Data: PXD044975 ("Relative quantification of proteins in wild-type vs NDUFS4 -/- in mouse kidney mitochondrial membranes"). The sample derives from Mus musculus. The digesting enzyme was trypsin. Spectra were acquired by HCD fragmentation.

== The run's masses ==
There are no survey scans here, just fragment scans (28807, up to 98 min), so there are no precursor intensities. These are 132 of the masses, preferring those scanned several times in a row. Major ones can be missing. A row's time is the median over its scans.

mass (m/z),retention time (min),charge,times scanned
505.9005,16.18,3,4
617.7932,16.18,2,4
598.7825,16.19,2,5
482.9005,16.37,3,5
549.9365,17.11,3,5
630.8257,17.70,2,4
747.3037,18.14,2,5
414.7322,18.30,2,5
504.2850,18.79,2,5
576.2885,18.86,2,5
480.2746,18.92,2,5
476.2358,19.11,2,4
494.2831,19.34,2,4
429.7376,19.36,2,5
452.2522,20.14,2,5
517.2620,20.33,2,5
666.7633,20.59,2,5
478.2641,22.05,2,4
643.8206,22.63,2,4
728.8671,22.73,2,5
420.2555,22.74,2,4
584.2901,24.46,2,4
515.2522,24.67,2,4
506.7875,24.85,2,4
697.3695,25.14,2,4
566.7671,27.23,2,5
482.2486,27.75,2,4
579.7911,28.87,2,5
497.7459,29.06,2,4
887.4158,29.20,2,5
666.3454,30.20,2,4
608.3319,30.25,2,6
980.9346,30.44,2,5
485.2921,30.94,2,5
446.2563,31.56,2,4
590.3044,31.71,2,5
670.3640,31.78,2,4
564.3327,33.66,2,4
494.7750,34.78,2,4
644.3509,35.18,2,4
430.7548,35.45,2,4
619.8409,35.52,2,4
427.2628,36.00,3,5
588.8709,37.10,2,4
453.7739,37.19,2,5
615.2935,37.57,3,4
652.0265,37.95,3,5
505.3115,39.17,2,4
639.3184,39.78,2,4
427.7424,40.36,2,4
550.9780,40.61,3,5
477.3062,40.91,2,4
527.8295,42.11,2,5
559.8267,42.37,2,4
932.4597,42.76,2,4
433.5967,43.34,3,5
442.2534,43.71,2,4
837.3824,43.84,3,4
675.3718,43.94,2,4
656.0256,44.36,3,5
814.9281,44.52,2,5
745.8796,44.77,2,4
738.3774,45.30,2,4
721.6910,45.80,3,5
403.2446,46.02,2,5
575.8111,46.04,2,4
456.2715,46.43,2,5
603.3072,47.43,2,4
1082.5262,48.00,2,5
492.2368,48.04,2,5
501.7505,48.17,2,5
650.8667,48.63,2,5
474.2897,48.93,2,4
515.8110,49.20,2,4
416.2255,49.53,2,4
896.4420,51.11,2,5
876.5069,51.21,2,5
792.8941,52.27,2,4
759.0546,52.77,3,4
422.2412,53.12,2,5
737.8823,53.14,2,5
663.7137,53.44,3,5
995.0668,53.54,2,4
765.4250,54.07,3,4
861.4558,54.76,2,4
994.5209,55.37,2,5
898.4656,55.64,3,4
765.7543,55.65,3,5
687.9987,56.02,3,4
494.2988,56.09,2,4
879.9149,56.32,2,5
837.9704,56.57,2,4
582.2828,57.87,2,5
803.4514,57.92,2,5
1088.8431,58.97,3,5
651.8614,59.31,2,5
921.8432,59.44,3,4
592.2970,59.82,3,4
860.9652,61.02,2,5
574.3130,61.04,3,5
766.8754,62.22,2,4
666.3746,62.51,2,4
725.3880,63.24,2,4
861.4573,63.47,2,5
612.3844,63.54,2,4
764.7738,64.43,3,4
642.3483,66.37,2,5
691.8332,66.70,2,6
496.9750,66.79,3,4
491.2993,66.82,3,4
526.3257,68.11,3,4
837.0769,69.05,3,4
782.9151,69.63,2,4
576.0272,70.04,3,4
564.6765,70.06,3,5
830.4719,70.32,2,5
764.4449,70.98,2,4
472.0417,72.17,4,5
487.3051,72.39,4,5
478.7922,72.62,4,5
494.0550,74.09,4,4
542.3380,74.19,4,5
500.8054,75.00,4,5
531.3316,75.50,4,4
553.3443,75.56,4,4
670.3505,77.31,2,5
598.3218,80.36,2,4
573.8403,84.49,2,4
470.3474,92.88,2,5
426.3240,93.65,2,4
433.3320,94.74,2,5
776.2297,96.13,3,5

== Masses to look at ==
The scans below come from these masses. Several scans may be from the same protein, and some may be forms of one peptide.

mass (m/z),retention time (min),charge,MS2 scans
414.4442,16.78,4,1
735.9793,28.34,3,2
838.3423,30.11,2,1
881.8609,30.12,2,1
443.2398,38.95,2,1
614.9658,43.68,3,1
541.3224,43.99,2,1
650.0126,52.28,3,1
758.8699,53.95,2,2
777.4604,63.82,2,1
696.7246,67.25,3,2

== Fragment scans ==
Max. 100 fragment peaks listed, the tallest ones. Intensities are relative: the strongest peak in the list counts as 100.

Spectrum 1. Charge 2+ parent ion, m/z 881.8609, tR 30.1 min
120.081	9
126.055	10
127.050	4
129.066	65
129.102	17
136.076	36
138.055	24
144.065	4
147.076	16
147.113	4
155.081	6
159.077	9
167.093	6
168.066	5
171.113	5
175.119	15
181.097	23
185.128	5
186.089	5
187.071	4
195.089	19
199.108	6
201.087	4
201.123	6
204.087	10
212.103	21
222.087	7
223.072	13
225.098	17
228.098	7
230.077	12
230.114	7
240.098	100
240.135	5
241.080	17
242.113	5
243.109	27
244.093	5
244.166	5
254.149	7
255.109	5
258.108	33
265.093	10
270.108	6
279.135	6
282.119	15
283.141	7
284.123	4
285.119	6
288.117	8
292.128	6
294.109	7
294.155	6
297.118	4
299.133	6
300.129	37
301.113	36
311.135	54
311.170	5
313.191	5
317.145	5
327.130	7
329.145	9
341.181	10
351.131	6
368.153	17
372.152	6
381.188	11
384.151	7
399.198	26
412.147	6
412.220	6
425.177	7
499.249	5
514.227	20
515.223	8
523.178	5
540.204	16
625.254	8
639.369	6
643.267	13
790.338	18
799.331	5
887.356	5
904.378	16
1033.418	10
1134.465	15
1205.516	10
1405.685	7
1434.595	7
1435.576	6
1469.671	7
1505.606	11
Suggested sequence: EQAGGDATENFEDVGHS, 99%
Peak assignments:
m/z 240.098: b(2)-H2O
m/z 129.066: AG internal
m/z 311.135: b(3)-H2O
m/z 300.129: y(3)
m/z 301.113: AGGD internal
m/z 258.108: b(2)
m/z 243.109: y(2)
m/z 399.198: y(4)
m/z 514.227: y(5)
m/z 195.089: GH internal
m/z 790.338: y(7)
m/z 241.080: b(2)-NH3
m/z 368.153: b(4)-H2O
m/z 225.098: y(2)-H2O
m/z 904.378: y(8)
m/z 540.204: b(6)-H2O
m/z 282.119: y(3)-H2O
m/z 1134.465: y(10)
m/z 643.267: y(6)
m/z 230.077: GGD internal
m/z 381.188: y(4)-H2O
m/z 1505.606: y(15)
m/z 1205.516: y(11)
m/z 1033.418: y(9)
m/z 329.145: b(3)
m/z 120.081: F immonium
m/z 159.077: DA-CO internal
m/z 625.254: y(6)-H2O
m/z 288.117: DAT internal
m/z 230.114: a(2)
m/z 425.177: b(5)-H2O
m/z 1434.595: y(14)
m/z 270.108: DAT-H2O internal
m/z 167.093: GH-CO internal
m/z 294.155: VGH internal
m/z 887.356: y(8)-NH3
m/z 244.093: EN internal
m/z 186.089: AGG internal
m/z 187.071: DA internal

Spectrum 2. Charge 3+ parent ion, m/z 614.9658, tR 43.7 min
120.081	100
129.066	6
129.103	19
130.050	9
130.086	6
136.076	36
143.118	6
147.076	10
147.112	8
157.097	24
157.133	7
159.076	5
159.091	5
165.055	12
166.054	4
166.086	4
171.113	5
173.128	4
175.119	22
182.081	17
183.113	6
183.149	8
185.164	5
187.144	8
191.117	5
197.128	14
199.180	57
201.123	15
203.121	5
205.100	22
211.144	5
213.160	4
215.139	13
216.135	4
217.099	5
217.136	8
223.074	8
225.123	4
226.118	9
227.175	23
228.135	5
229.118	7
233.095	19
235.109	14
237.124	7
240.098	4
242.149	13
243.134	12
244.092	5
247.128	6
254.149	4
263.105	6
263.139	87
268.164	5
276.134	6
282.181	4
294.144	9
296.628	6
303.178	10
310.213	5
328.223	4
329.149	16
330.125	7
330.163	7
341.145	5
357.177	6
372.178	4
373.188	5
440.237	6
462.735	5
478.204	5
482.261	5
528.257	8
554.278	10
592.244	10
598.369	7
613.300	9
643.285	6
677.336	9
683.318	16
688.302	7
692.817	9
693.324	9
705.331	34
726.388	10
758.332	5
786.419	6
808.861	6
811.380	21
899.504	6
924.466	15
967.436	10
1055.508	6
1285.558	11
Suggested sequence: ILTMVDDMLQENHQR, 99%
Peak assignments:
m/z 199.180: a(2)
m/z 227.175: b(2)
m/z 175.119: y(1)
m/z 811.380: y(6)
m/z 683.318: y(5)
m/z 924.466: y(7)
m/z 1285.558: y(10)
m/z 554.278: y(4)
m/z 303.178: y(2)
m/z 693.324: y(11)^2 isotope
m/z 692.817: y(11)^2
m/z 528.257: y(8)^2
m/z 440.237: y(3)
m/z 643.285: y(10)^2
m/z 1055.508: y(8)
m/z 808.861: y(13)^2
m/z 462.735: y(7)^2
m/z 310.213: b(3)-H2O
m/z 373.188: MLQ internal
m/z 758.332: y(12)^2
m/z 328.223: b(3)

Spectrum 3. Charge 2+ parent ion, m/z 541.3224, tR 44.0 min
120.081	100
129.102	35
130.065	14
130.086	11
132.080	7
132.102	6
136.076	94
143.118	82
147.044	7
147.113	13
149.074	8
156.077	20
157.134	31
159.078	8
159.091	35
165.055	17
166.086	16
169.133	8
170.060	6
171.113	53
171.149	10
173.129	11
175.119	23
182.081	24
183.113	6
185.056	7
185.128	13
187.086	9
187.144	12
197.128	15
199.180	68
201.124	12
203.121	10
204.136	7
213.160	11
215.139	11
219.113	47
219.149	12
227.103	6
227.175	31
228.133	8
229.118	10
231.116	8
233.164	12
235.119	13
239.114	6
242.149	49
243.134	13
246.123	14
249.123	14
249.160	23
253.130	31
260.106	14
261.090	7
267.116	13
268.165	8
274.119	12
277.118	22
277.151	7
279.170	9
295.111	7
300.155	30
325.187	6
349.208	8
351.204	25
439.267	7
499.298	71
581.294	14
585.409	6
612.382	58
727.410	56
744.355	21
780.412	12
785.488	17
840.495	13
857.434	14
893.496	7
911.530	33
Suggested sequence: AVAIDLPGLGR, 99%
Peak assignments:
m/z 143.118: a(2)
m/z 499.298: y(5)
m/z 612.382: y(6)
m/z 727.410: y(7)
m/z 171.113: b(2)
m/z 242.149: b(3)
m/z 911.530: y(9)
m/z 300.155: AID internal
m/z 175.119: y(1)
m/z 840.495: y(8)
m/z 228.133: GLG internal
m/z 268.165: LPG internal
m/z 325.187: PGLG internal

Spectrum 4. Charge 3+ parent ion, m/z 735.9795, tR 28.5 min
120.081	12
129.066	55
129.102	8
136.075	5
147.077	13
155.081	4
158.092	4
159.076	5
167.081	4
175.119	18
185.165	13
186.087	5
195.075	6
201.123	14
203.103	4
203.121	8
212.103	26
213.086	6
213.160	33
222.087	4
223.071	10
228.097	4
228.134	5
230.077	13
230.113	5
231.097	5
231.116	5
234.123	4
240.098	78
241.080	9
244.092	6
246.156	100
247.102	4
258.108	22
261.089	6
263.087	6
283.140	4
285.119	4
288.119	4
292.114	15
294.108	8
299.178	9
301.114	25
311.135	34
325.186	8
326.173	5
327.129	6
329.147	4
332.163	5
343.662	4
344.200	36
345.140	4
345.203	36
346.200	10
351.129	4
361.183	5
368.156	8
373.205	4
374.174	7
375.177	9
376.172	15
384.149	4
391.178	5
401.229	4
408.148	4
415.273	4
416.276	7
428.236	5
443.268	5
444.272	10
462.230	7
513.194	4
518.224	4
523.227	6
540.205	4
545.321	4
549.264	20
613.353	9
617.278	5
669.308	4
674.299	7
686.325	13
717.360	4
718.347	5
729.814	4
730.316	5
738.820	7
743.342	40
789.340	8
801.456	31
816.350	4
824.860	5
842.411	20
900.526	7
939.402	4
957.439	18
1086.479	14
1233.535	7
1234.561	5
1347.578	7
Relative to scan 1, this peptide measures about 443.21 Da heavier. The peaks in common include that scan's b(2) and b(3). Shifted by that mass: that scan's y(2) to 686.325 (y(6) here), y(3) to 743.342 (y(7) here), y(4) to 842.411 (y(8) here), y(5) to 957.439 (y(9) here), y(6) to 1086.479 (y(10) here).
Suggested sequence: EQAGGDATENFEDVGHSTDAR, 99%
Peak assignments:
m/z 246.156: y(2)
m/z 240.098: b(2)-H2O
m/z 129.066: AG internal
m/z 743.342: y(7)
m/z 311.135: b(3)-H2O
m/z 301.114: AGGD internal
m/z 258.108: b(2)
m/z 549.264: y(5)
m/z 842.411: y(8)
m/z 175.119: y(1)
m/z 957.439: y(9)
m/z 1086.479: y(10)
m/z 686.325: y(6)
m/z 230.077: GGD internal
m/z 120.081: F immonium
m/z 241.080: b(2)-NH3
m/z 368.156: b(4)-H2O
m/z 789.340: y(14)^2
m/z 462.230: y(4)
m/z 738.820: y(13)^2
m/z 674.299: y(12)^2
m/z 244.092: EN internal
m/z 327.129: TEN-H2O internal
m/z 213.086: TE-H2O internal
m/z 231.097: TE internal
m/z 230.113: a(2)
m/z 824.860: y(15)^2
m/z 361.183: y(3)
m/z 617.278: y(11)^2
m/z 730.316: y(13)-H2O^2 isotope
m/z 186.087: AGG internal
m/z 939.402: y(18)^2
m/z 288.119: DAT internal
m/z 540.205: b(6)-H2O
m/z 343.662: y(6)^2
m/z 729.814: y(13)-H2O^2
m/z 329.147: b(3)
m/z 345.140: TEN internal
m/z 203.103: TE-CO internal
m/z 158.092: y(1)-NH3
m/z 816.350: y(15)-NH3^2

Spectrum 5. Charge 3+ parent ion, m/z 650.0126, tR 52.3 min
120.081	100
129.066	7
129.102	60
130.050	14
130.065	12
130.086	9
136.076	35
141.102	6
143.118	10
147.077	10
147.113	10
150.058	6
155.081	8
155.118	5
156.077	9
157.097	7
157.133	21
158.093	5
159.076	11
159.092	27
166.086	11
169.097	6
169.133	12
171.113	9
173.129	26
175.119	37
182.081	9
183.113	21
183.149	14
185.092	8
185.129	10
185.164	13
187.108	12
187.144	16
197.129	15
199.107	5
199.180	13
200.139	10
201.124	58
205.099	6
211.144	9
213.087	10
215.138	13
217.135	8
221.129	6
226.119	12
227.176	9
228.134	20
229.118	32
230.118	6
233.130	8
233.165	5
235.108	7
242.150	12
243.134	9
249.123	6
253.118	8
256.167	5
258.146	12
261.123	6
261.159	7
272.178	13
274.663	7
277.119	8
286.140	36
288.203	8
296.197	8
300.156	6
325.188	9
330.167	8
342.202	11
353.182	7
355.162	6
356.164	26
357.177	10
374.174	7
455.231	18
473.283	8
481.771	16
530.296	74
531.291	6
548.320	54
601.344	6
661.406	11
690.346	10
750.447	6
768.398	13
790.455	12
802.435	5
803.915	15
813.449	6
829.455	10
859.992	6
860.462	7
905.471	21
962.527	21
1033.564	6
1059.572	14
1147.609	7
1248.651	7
Suggested sequence: LDIAGVMTNKDEIPYLR, 99%
Peak assignments:
m/z 201.124: a(2)
m/z 548.320: y(4)
m/z 175.119: y(1)
m/z 136.076: Y immonium
m/z 229.118: b(2)
m/z 905.471: y(7)
m/z 228.134: AGV internal
m/z 803.915: y(14)^2
m/z 768.398: y(13)^2
m/z 242.150: IAG internal
m/z 342.202: b(3)
m/z 661.406: y(5)
m/z 357.177: DIAG internal
m/z 690.346: y(11)^2
m/z 288.203: y(2)
m/z 1248.651: y(10)
m/z 1147.609: y(9)
m/z 274.663: y(4)^2
m/z 860.462: y(15)^2
m/z 300.156: DIA internal
m/z 531.291: y(4)-NH3
m/z 1033.564: y(8)
m/z 158.093: y(1)-NH3

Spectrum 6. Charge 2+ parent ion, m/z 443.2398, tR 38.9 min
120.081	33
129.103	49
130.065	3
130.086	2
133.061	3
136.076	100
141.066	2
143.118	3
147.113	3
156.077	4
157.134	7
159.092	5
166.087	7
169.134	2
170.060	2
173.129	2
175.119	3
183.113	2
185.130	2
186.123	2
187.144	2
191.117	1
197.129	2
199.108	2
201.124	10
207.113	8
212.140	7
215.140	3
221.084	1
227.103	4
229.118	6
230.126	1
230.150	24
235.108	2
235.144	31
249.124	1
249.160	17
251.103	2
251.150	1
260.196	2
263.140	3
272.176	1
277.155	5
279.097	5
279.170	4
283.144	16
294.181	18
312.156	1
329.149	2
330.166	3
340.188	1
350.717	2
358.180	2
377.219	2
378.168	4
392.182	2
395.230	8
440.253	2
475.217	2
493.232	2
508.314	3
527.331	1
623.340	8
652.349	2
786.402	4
Suggested sequence: VYDLTKF, 99%
Peak assignments:
m/z 136.076: Y immonium
m/z 120.081: F immonium
m/z 235.144: a(2)
m/z 230.150: TK internal
m/z 294.181: y(2)
m/z 201.124: DL-CO internal
m/z 623.340: y(5)
m/z 395.230: y(3)
m/z 212.140: TK-H2O internal
m/z 166.087: y(1)
m/z 229.118: DL internal
m/z 279.097: YD internal
m/z 277.155: y(2)-NH3
m/z 786.402: y(6)
m/z 378.168: b(3)
m/z 263.140: b(2)
m/z 330.166: DLT internal
m/z 215.140: LT internal
m/z 508.314: y(4)
m/z 493.232: YDLT internal
m/z 197.129: LT-H2O internal
m/z 392.182: YDL internal
m/z 377.219: y(3)-H2O
m/z 251.103: YD-CO internal
m/z 187.144: LT-CO internal
m/z 312.156: DLT-H2O internal

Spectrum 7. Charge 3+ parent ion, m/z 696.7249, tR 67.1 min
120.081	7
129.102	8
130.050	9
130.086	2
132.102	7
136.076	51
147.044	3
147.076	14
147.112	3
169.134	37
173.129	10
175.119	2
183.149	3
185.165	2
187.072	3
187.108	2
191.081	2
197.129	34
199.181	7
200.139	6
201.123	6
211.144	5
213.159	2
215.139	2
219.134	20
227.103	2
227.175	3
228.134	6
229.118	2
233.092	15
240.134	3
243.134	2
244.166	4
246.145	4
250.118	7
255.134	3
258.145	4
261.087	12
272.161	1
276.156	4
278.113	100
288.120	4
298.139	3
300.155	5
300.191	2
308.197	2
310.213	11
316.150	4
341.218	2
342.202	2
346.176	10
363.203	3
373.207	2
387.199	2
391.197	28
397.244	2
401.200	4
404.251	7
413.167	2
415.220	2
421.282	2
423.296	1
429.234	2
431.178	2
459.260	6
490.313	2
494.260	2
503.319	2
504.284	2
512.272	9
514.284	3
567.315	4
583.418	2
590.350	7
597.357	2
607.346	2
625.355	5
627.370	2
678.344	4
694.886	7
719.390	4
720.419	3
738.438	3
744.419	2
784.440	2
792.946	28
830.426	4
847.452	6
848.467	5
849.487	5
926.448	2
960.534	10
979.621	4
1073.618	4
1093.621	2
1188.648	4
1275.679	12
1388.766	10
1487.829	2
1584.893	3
Suggested sequence: YNIIPVLSDILQESVKEK, 99%
Peak assignments:
m/z 278.113: b(2)
m/z 136.076: Y immonium
m/z 169.134: PV-CO internal
m/z 197.129: PV internal
m/z 391.197: b(3)
m/z 792.946: y(14)^2
m/z 1275.679: y(11)
m/z 261.087: b(2)-NH3
m/z 310.213: IPV internal
m/z 960.534: y(8)
m/z 1388.766: y(12)
m/z 173.129: LS-CO internal
m/z 512.272: PVLSD internal
m/z 129.102: y(1)-H2O
m/z 199.181: II-CO internal
m/z 404.251: y(3)
m/z 590.350: y(5)
m/z 250.118: a(2)
m/z 694.886: y(12)^2
m/z 847.452: y(7)
m/z 228.134: NI internal
m/z 200.139: NI-CO internal
m/z 201.123: LS internal
m/z 625.355: PVLSDI internal
m/z 849.487: y(15)^2
m/z 211.144: IP internal
m/z 316.150: LSD internal
m/z 719.390: y(6)
m/z 1073.618: y(9)
m/z 276.156: y(2)
m/z 258.145: y(2)-H2O
m/z 1188.648: y(10)
m/z 830.426: y(7)-NH3
m/z 227.175: II internal
m/z 363.203: a(3)
m/z 1584.893: y(14)
m/z 183.149: IP-CO internal
m/z 147.112: y(1)
m/z 298.139: LSD-H2O internal
m/z 341.218: NII internal
m/z 213.159: VL internal
m/z 187.108: SV internal
m/z 429.234: LSDI internal
m/z 503.319: y(4)
m/z 229.118: DI internal
m/z 342.202: DIL internal
m/z 397.244: PVLS internal
m/z 185.165: VL-CO internal
m/z 130.086: y(1)-NH3
m/z 415.220: y(7)-H2O^2
m/z 744.419: y(13)^2
m/z 784.440: y(14)-NH3^2
m/z 1487.829: y(13)
m/z 300.191: VLS internal
m/z 504.284: b(4)
m/z 423.296: IIPV internal

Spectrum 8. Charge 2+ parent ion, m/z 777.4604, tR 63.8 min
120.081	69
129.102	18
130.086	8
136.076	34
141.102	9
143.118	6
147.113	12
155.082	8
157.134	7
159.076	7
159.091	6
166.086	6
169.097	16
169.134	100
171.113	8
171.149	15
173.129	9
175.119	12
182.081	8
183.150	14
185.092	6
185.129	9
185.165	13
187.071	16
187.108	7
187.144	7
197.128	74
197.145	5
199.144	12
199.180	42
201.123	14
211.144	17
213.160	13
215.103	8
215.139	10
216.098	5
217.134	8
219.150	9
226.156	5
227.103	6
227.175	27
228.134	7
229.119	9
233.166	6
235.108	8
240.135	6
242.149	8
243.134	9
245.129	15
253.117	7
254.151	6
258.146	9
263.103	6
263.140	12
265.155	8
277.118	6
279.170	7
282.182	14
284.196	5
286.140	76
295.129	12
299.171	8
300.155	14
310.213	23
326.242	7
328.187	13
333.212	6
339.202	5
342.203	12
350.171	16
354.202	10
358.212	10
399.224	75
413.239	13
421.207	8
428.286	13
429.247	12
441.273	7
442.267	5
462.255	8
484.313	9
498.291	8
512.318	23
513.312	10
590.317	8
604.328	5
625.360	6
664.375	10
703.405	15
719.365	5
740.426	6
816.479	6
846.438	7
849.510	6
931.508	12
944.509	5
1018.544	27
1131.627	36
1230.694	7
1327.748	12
Suggested sequence: IIPVLSDILQESVK, 99%
Peak assignments:
m/z 199.180: a(2)
m/z 1131.627: y(10)
m/z 1018.544: y(9)
m/z 227.175: b(2)
m/z 129.102: y(1)-H2O
m/z 703.405: y(6)
m/z 147.113: y(1)
m/z 1327.748: y(12)
m/z 931.508: y(8)
m/z 664.375: y(12)^2
m/z 130.086: y(1)-NH3
m/z 462.255: y(4)
m/z 590.317: y(5)
m/z 1230.694: y(11)
m/z 816.479: y(7)
m/z 333.212: y(3)

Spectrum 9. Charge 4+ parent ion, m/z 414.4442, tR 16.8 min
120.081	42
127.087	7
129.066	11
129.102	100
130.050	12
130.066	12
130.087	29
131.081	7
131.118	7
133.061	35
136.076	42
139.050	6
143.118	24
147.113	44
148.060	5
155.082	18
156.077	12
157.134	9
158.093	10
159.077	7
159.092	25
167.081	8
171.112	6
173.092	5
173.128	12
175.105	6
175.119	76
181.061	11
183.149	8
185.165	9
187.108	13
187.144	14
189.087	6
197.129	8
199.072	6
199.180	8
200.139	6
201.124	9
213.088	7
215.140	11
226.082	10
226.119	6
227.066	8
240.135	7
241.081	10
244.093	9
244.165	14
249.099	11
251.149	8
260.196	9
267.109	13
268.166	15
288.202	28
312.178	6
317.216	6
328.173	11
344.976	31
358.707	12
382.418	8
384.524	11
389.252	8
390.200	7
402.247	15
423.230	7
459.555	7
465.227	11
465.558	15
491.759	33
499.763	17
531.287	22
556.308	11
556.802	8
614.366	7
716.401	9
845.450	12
Suggested sequence: DQENWHEGKENIR, 99%
Peak assignments:
m/z 175.119: y(1)
m/z 491.759: y(8)^2
m/z 288.202: y(2)
m/z 159.092: W immonium
m/z 531.287: y(4)
m/z 402.247: y(3)
m/z 358.707: y(6)^2
m/z 845.450: y(7)
m/z 328.173: y(8)^3
m/z 158.093: y(1)-NH3
m/z 226.082: b(2)-H2O
m/z 244.093: b(2)
m/z 716.401: y(6)
m/z 227.066: b(2)-NH3
m/z 390.200: y(9)^3
m/z 423.230: y(7)^2

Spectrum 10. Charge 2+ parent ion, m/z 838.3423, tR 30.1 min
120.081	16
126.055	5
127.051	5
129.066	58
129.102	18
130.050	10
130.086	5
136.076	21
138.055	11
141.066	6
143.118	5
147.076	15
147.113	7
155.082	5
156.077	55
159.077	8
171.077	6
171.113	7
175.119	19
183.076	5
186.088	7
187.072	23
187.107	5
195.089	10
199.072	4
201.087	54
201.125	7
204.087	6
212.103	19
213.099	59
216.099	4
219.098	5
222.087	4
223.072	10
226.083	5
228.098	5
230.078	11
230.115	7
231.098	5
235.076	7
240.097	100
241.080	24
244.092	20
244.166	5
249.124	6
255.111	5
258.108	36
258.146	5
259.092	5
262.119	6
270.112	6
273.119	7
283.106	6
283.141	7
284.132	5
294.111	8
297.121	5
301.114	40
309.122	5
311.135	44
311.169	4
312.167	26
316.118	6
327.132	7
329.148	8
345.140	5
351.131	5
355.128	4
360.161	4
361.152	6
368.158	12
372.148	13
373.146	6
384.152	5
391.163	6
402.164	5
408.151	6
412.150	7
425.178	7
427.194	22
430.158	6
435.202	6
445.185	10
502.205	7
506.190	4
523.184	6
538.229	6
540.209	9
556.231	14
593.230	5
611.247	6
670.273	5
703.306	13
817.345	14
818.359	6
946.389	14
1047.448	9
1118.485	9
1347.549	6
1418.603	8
Against scan 1, this peptide measures about 87.04 Da lighter. The peaks in common include scan 1's b(2) and b(3). Moved by the same mass: scan 1's y(2) to 156.077 (y(1) here), y(3) to 213.099 (y(2) here), y(4) to 312.167 (y(3) here), y(5) to 427.194 (y(4) here), y(6) to 556.231 (y(5) here).
Suggested sequence: EQAGGDATENFEDVGH, 99%
Peak assignments:
m/z 240.097: b(2)-H2O
m/z 213.099: y(2)
m/z 129.066: AG internal
m/z 156.077: y(1)
m/z 311.135: b(3)-H2O
m/z 301.114: AGGD internal
m/z 258.108: b(2)
m/z 312.167: y(3)
m/z 241.080: b(2)-NH3
m/z 187.072: DA internal
m/z 427.194: y(4)
m/z 244.092: EN internal
m/z 120.081: F immonium
m/z 946.389: y(8)
m/z 817.345: y(7)
m/z 556.231: y(5)
m/z 703.306: y(6)
m/z 368.158: b(4)-H2O
m/z 230.078: GGD internal
m/z 195.089: y(2)-H2O
m/z 540.209: b(6)-H2O
m/z 1118.485: y(10)
m/z 1047.448: y(9)
m/z 329.148: b(3)
m/z 159.077: DA-CO internal
m/z 1418.603: y(14)
m/z 230.115: a(2)
m/z 425.178: b(5)-H2O
m/z 327.132: TEN-H2O internal
m/z 186.088: AGG internal
m/z 262.119: NF internal
m/z 611.247: b(7)-H2O
m/z 1347.549: y(13)
m/z 538.229: y(5)-H2O
m/z 391.163: ENF internal
m/z 231.098: TE internal
m/z 226.083: EN-H2O internal
m/z 345.140: TEN internal
m/z 216.099: EN-CO internal
m/z 506.190: NFED internal

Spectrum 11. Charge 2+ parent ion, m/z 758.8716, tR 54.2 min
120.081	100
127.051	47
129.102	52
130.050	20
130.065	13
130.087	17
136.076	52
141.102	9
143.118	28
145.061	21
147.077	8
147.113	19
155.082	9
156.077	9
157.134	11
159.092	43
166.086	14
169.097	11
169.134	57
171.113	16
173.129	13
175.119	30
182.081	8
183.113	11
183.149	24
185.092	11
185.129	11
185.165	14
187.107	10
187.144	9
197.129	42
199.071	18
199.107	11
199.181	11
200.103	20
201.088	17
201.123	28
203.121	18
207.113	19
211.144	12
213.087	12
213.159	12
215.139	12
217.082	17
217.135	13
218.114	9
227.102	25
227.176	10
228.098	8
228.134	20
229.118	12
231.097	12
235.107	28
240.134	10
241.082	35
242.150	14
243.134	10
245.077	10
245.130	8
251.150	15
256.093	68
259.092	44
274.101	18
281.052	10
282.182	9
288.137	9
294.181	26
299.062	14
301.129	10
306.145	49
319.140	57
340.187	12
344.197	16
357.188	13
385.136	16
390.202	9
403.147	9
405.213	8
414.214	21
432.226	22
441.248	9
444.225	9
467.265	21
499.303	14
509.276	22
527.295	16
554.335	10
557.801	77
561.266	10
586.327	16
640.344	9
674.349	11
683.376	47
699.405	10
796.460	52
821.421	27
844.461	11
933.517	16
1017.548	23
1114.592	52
Suggested sequence: GSEEPPVFLEIHY, 99%
Peak assignments:
m/z 120.081: F immonium
m/z 557.801: y(9)^2
m/z 256.093: b(3)-H2O
m/z 319.140: y(2)
m/z 136.076: Y immonium
m/z 1114.592: y(9)
m/z 683.376: PPVFLE internal
m/z 127.051: b(2)-H2O
m/z 821.421: y(6)
m/z 294.181: PPV internal
m/z 1017.548: y(8)
m/z 432.226: y(3)
m/z 509.276: y(8)^2
m/z 414.214: y(3)-H2O
m/z 145.061: b(2)
m/z 274.101: b(3)
m/z 344.197: PVF internal
m/z 586.327: PVFLE internal
m/z 385.136: b(4)-H2O
m/z 674.349: y(5)
m/z 561.266: y(4)
m/z 554.335: PPVFL internal
m/z 301.129: y(2)-H2O
m/z 699.405: PVFLEI internal
m/z 403.147: b(4)
m/z 441.248: PPVF internal
m/z 390.202: FLE internal
m/z 182.081: y(1)

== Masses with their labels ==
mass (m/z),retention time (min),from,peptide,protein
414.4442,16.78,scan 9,DQENWHEGKENIR,Lap3
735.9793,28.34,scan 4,EQAGGDATENFEDVGHSTDAR,Cyb5a
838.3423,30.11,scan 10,EQAGGDATENFEDVGH,Cyb5a
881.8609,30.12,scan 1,EQAGGDATENFEDVGHS,Cyb5a
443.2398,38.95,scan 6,VYDLTKF,Cyb5a
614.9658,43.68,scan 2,ILTMVDDMLQENHQR,Atp6v1h
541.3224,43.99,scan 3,AVAIDLPGLGR,Abhd14b
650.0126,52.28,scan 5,LDIAGVMTNKDEIPYLR,Lap3
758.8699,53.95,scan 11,GSEEPPVFLEIHY,Lap3
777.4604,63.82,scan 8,IIPVLSDILQESVK,Atp6v1h
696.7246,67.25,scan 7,YNIIPVLSDILQESVKEK,Atp6v1h

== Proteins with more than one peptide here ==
- Scans 1, 4, 6 and 10: 4 peptides of Cytochrome b5 (Cyb5a, P56395). These scans cover residues 34-40 and 53-73 of its 134 residues.
- Scans 2, 7 and 8: 3 peptides of V-type proton ATPase subunit H (Atp6v1h, Q8BVE3). These scans cover residues 93-107 and 263-280 of its 483 residues.
- Scans 5, 9 and 11: 3 peptides of Cytosol aminopeptidase (Lap3, Q9CPY7). These scans cover residues 110-122, 254-266 and 480-496 of its 519 residues.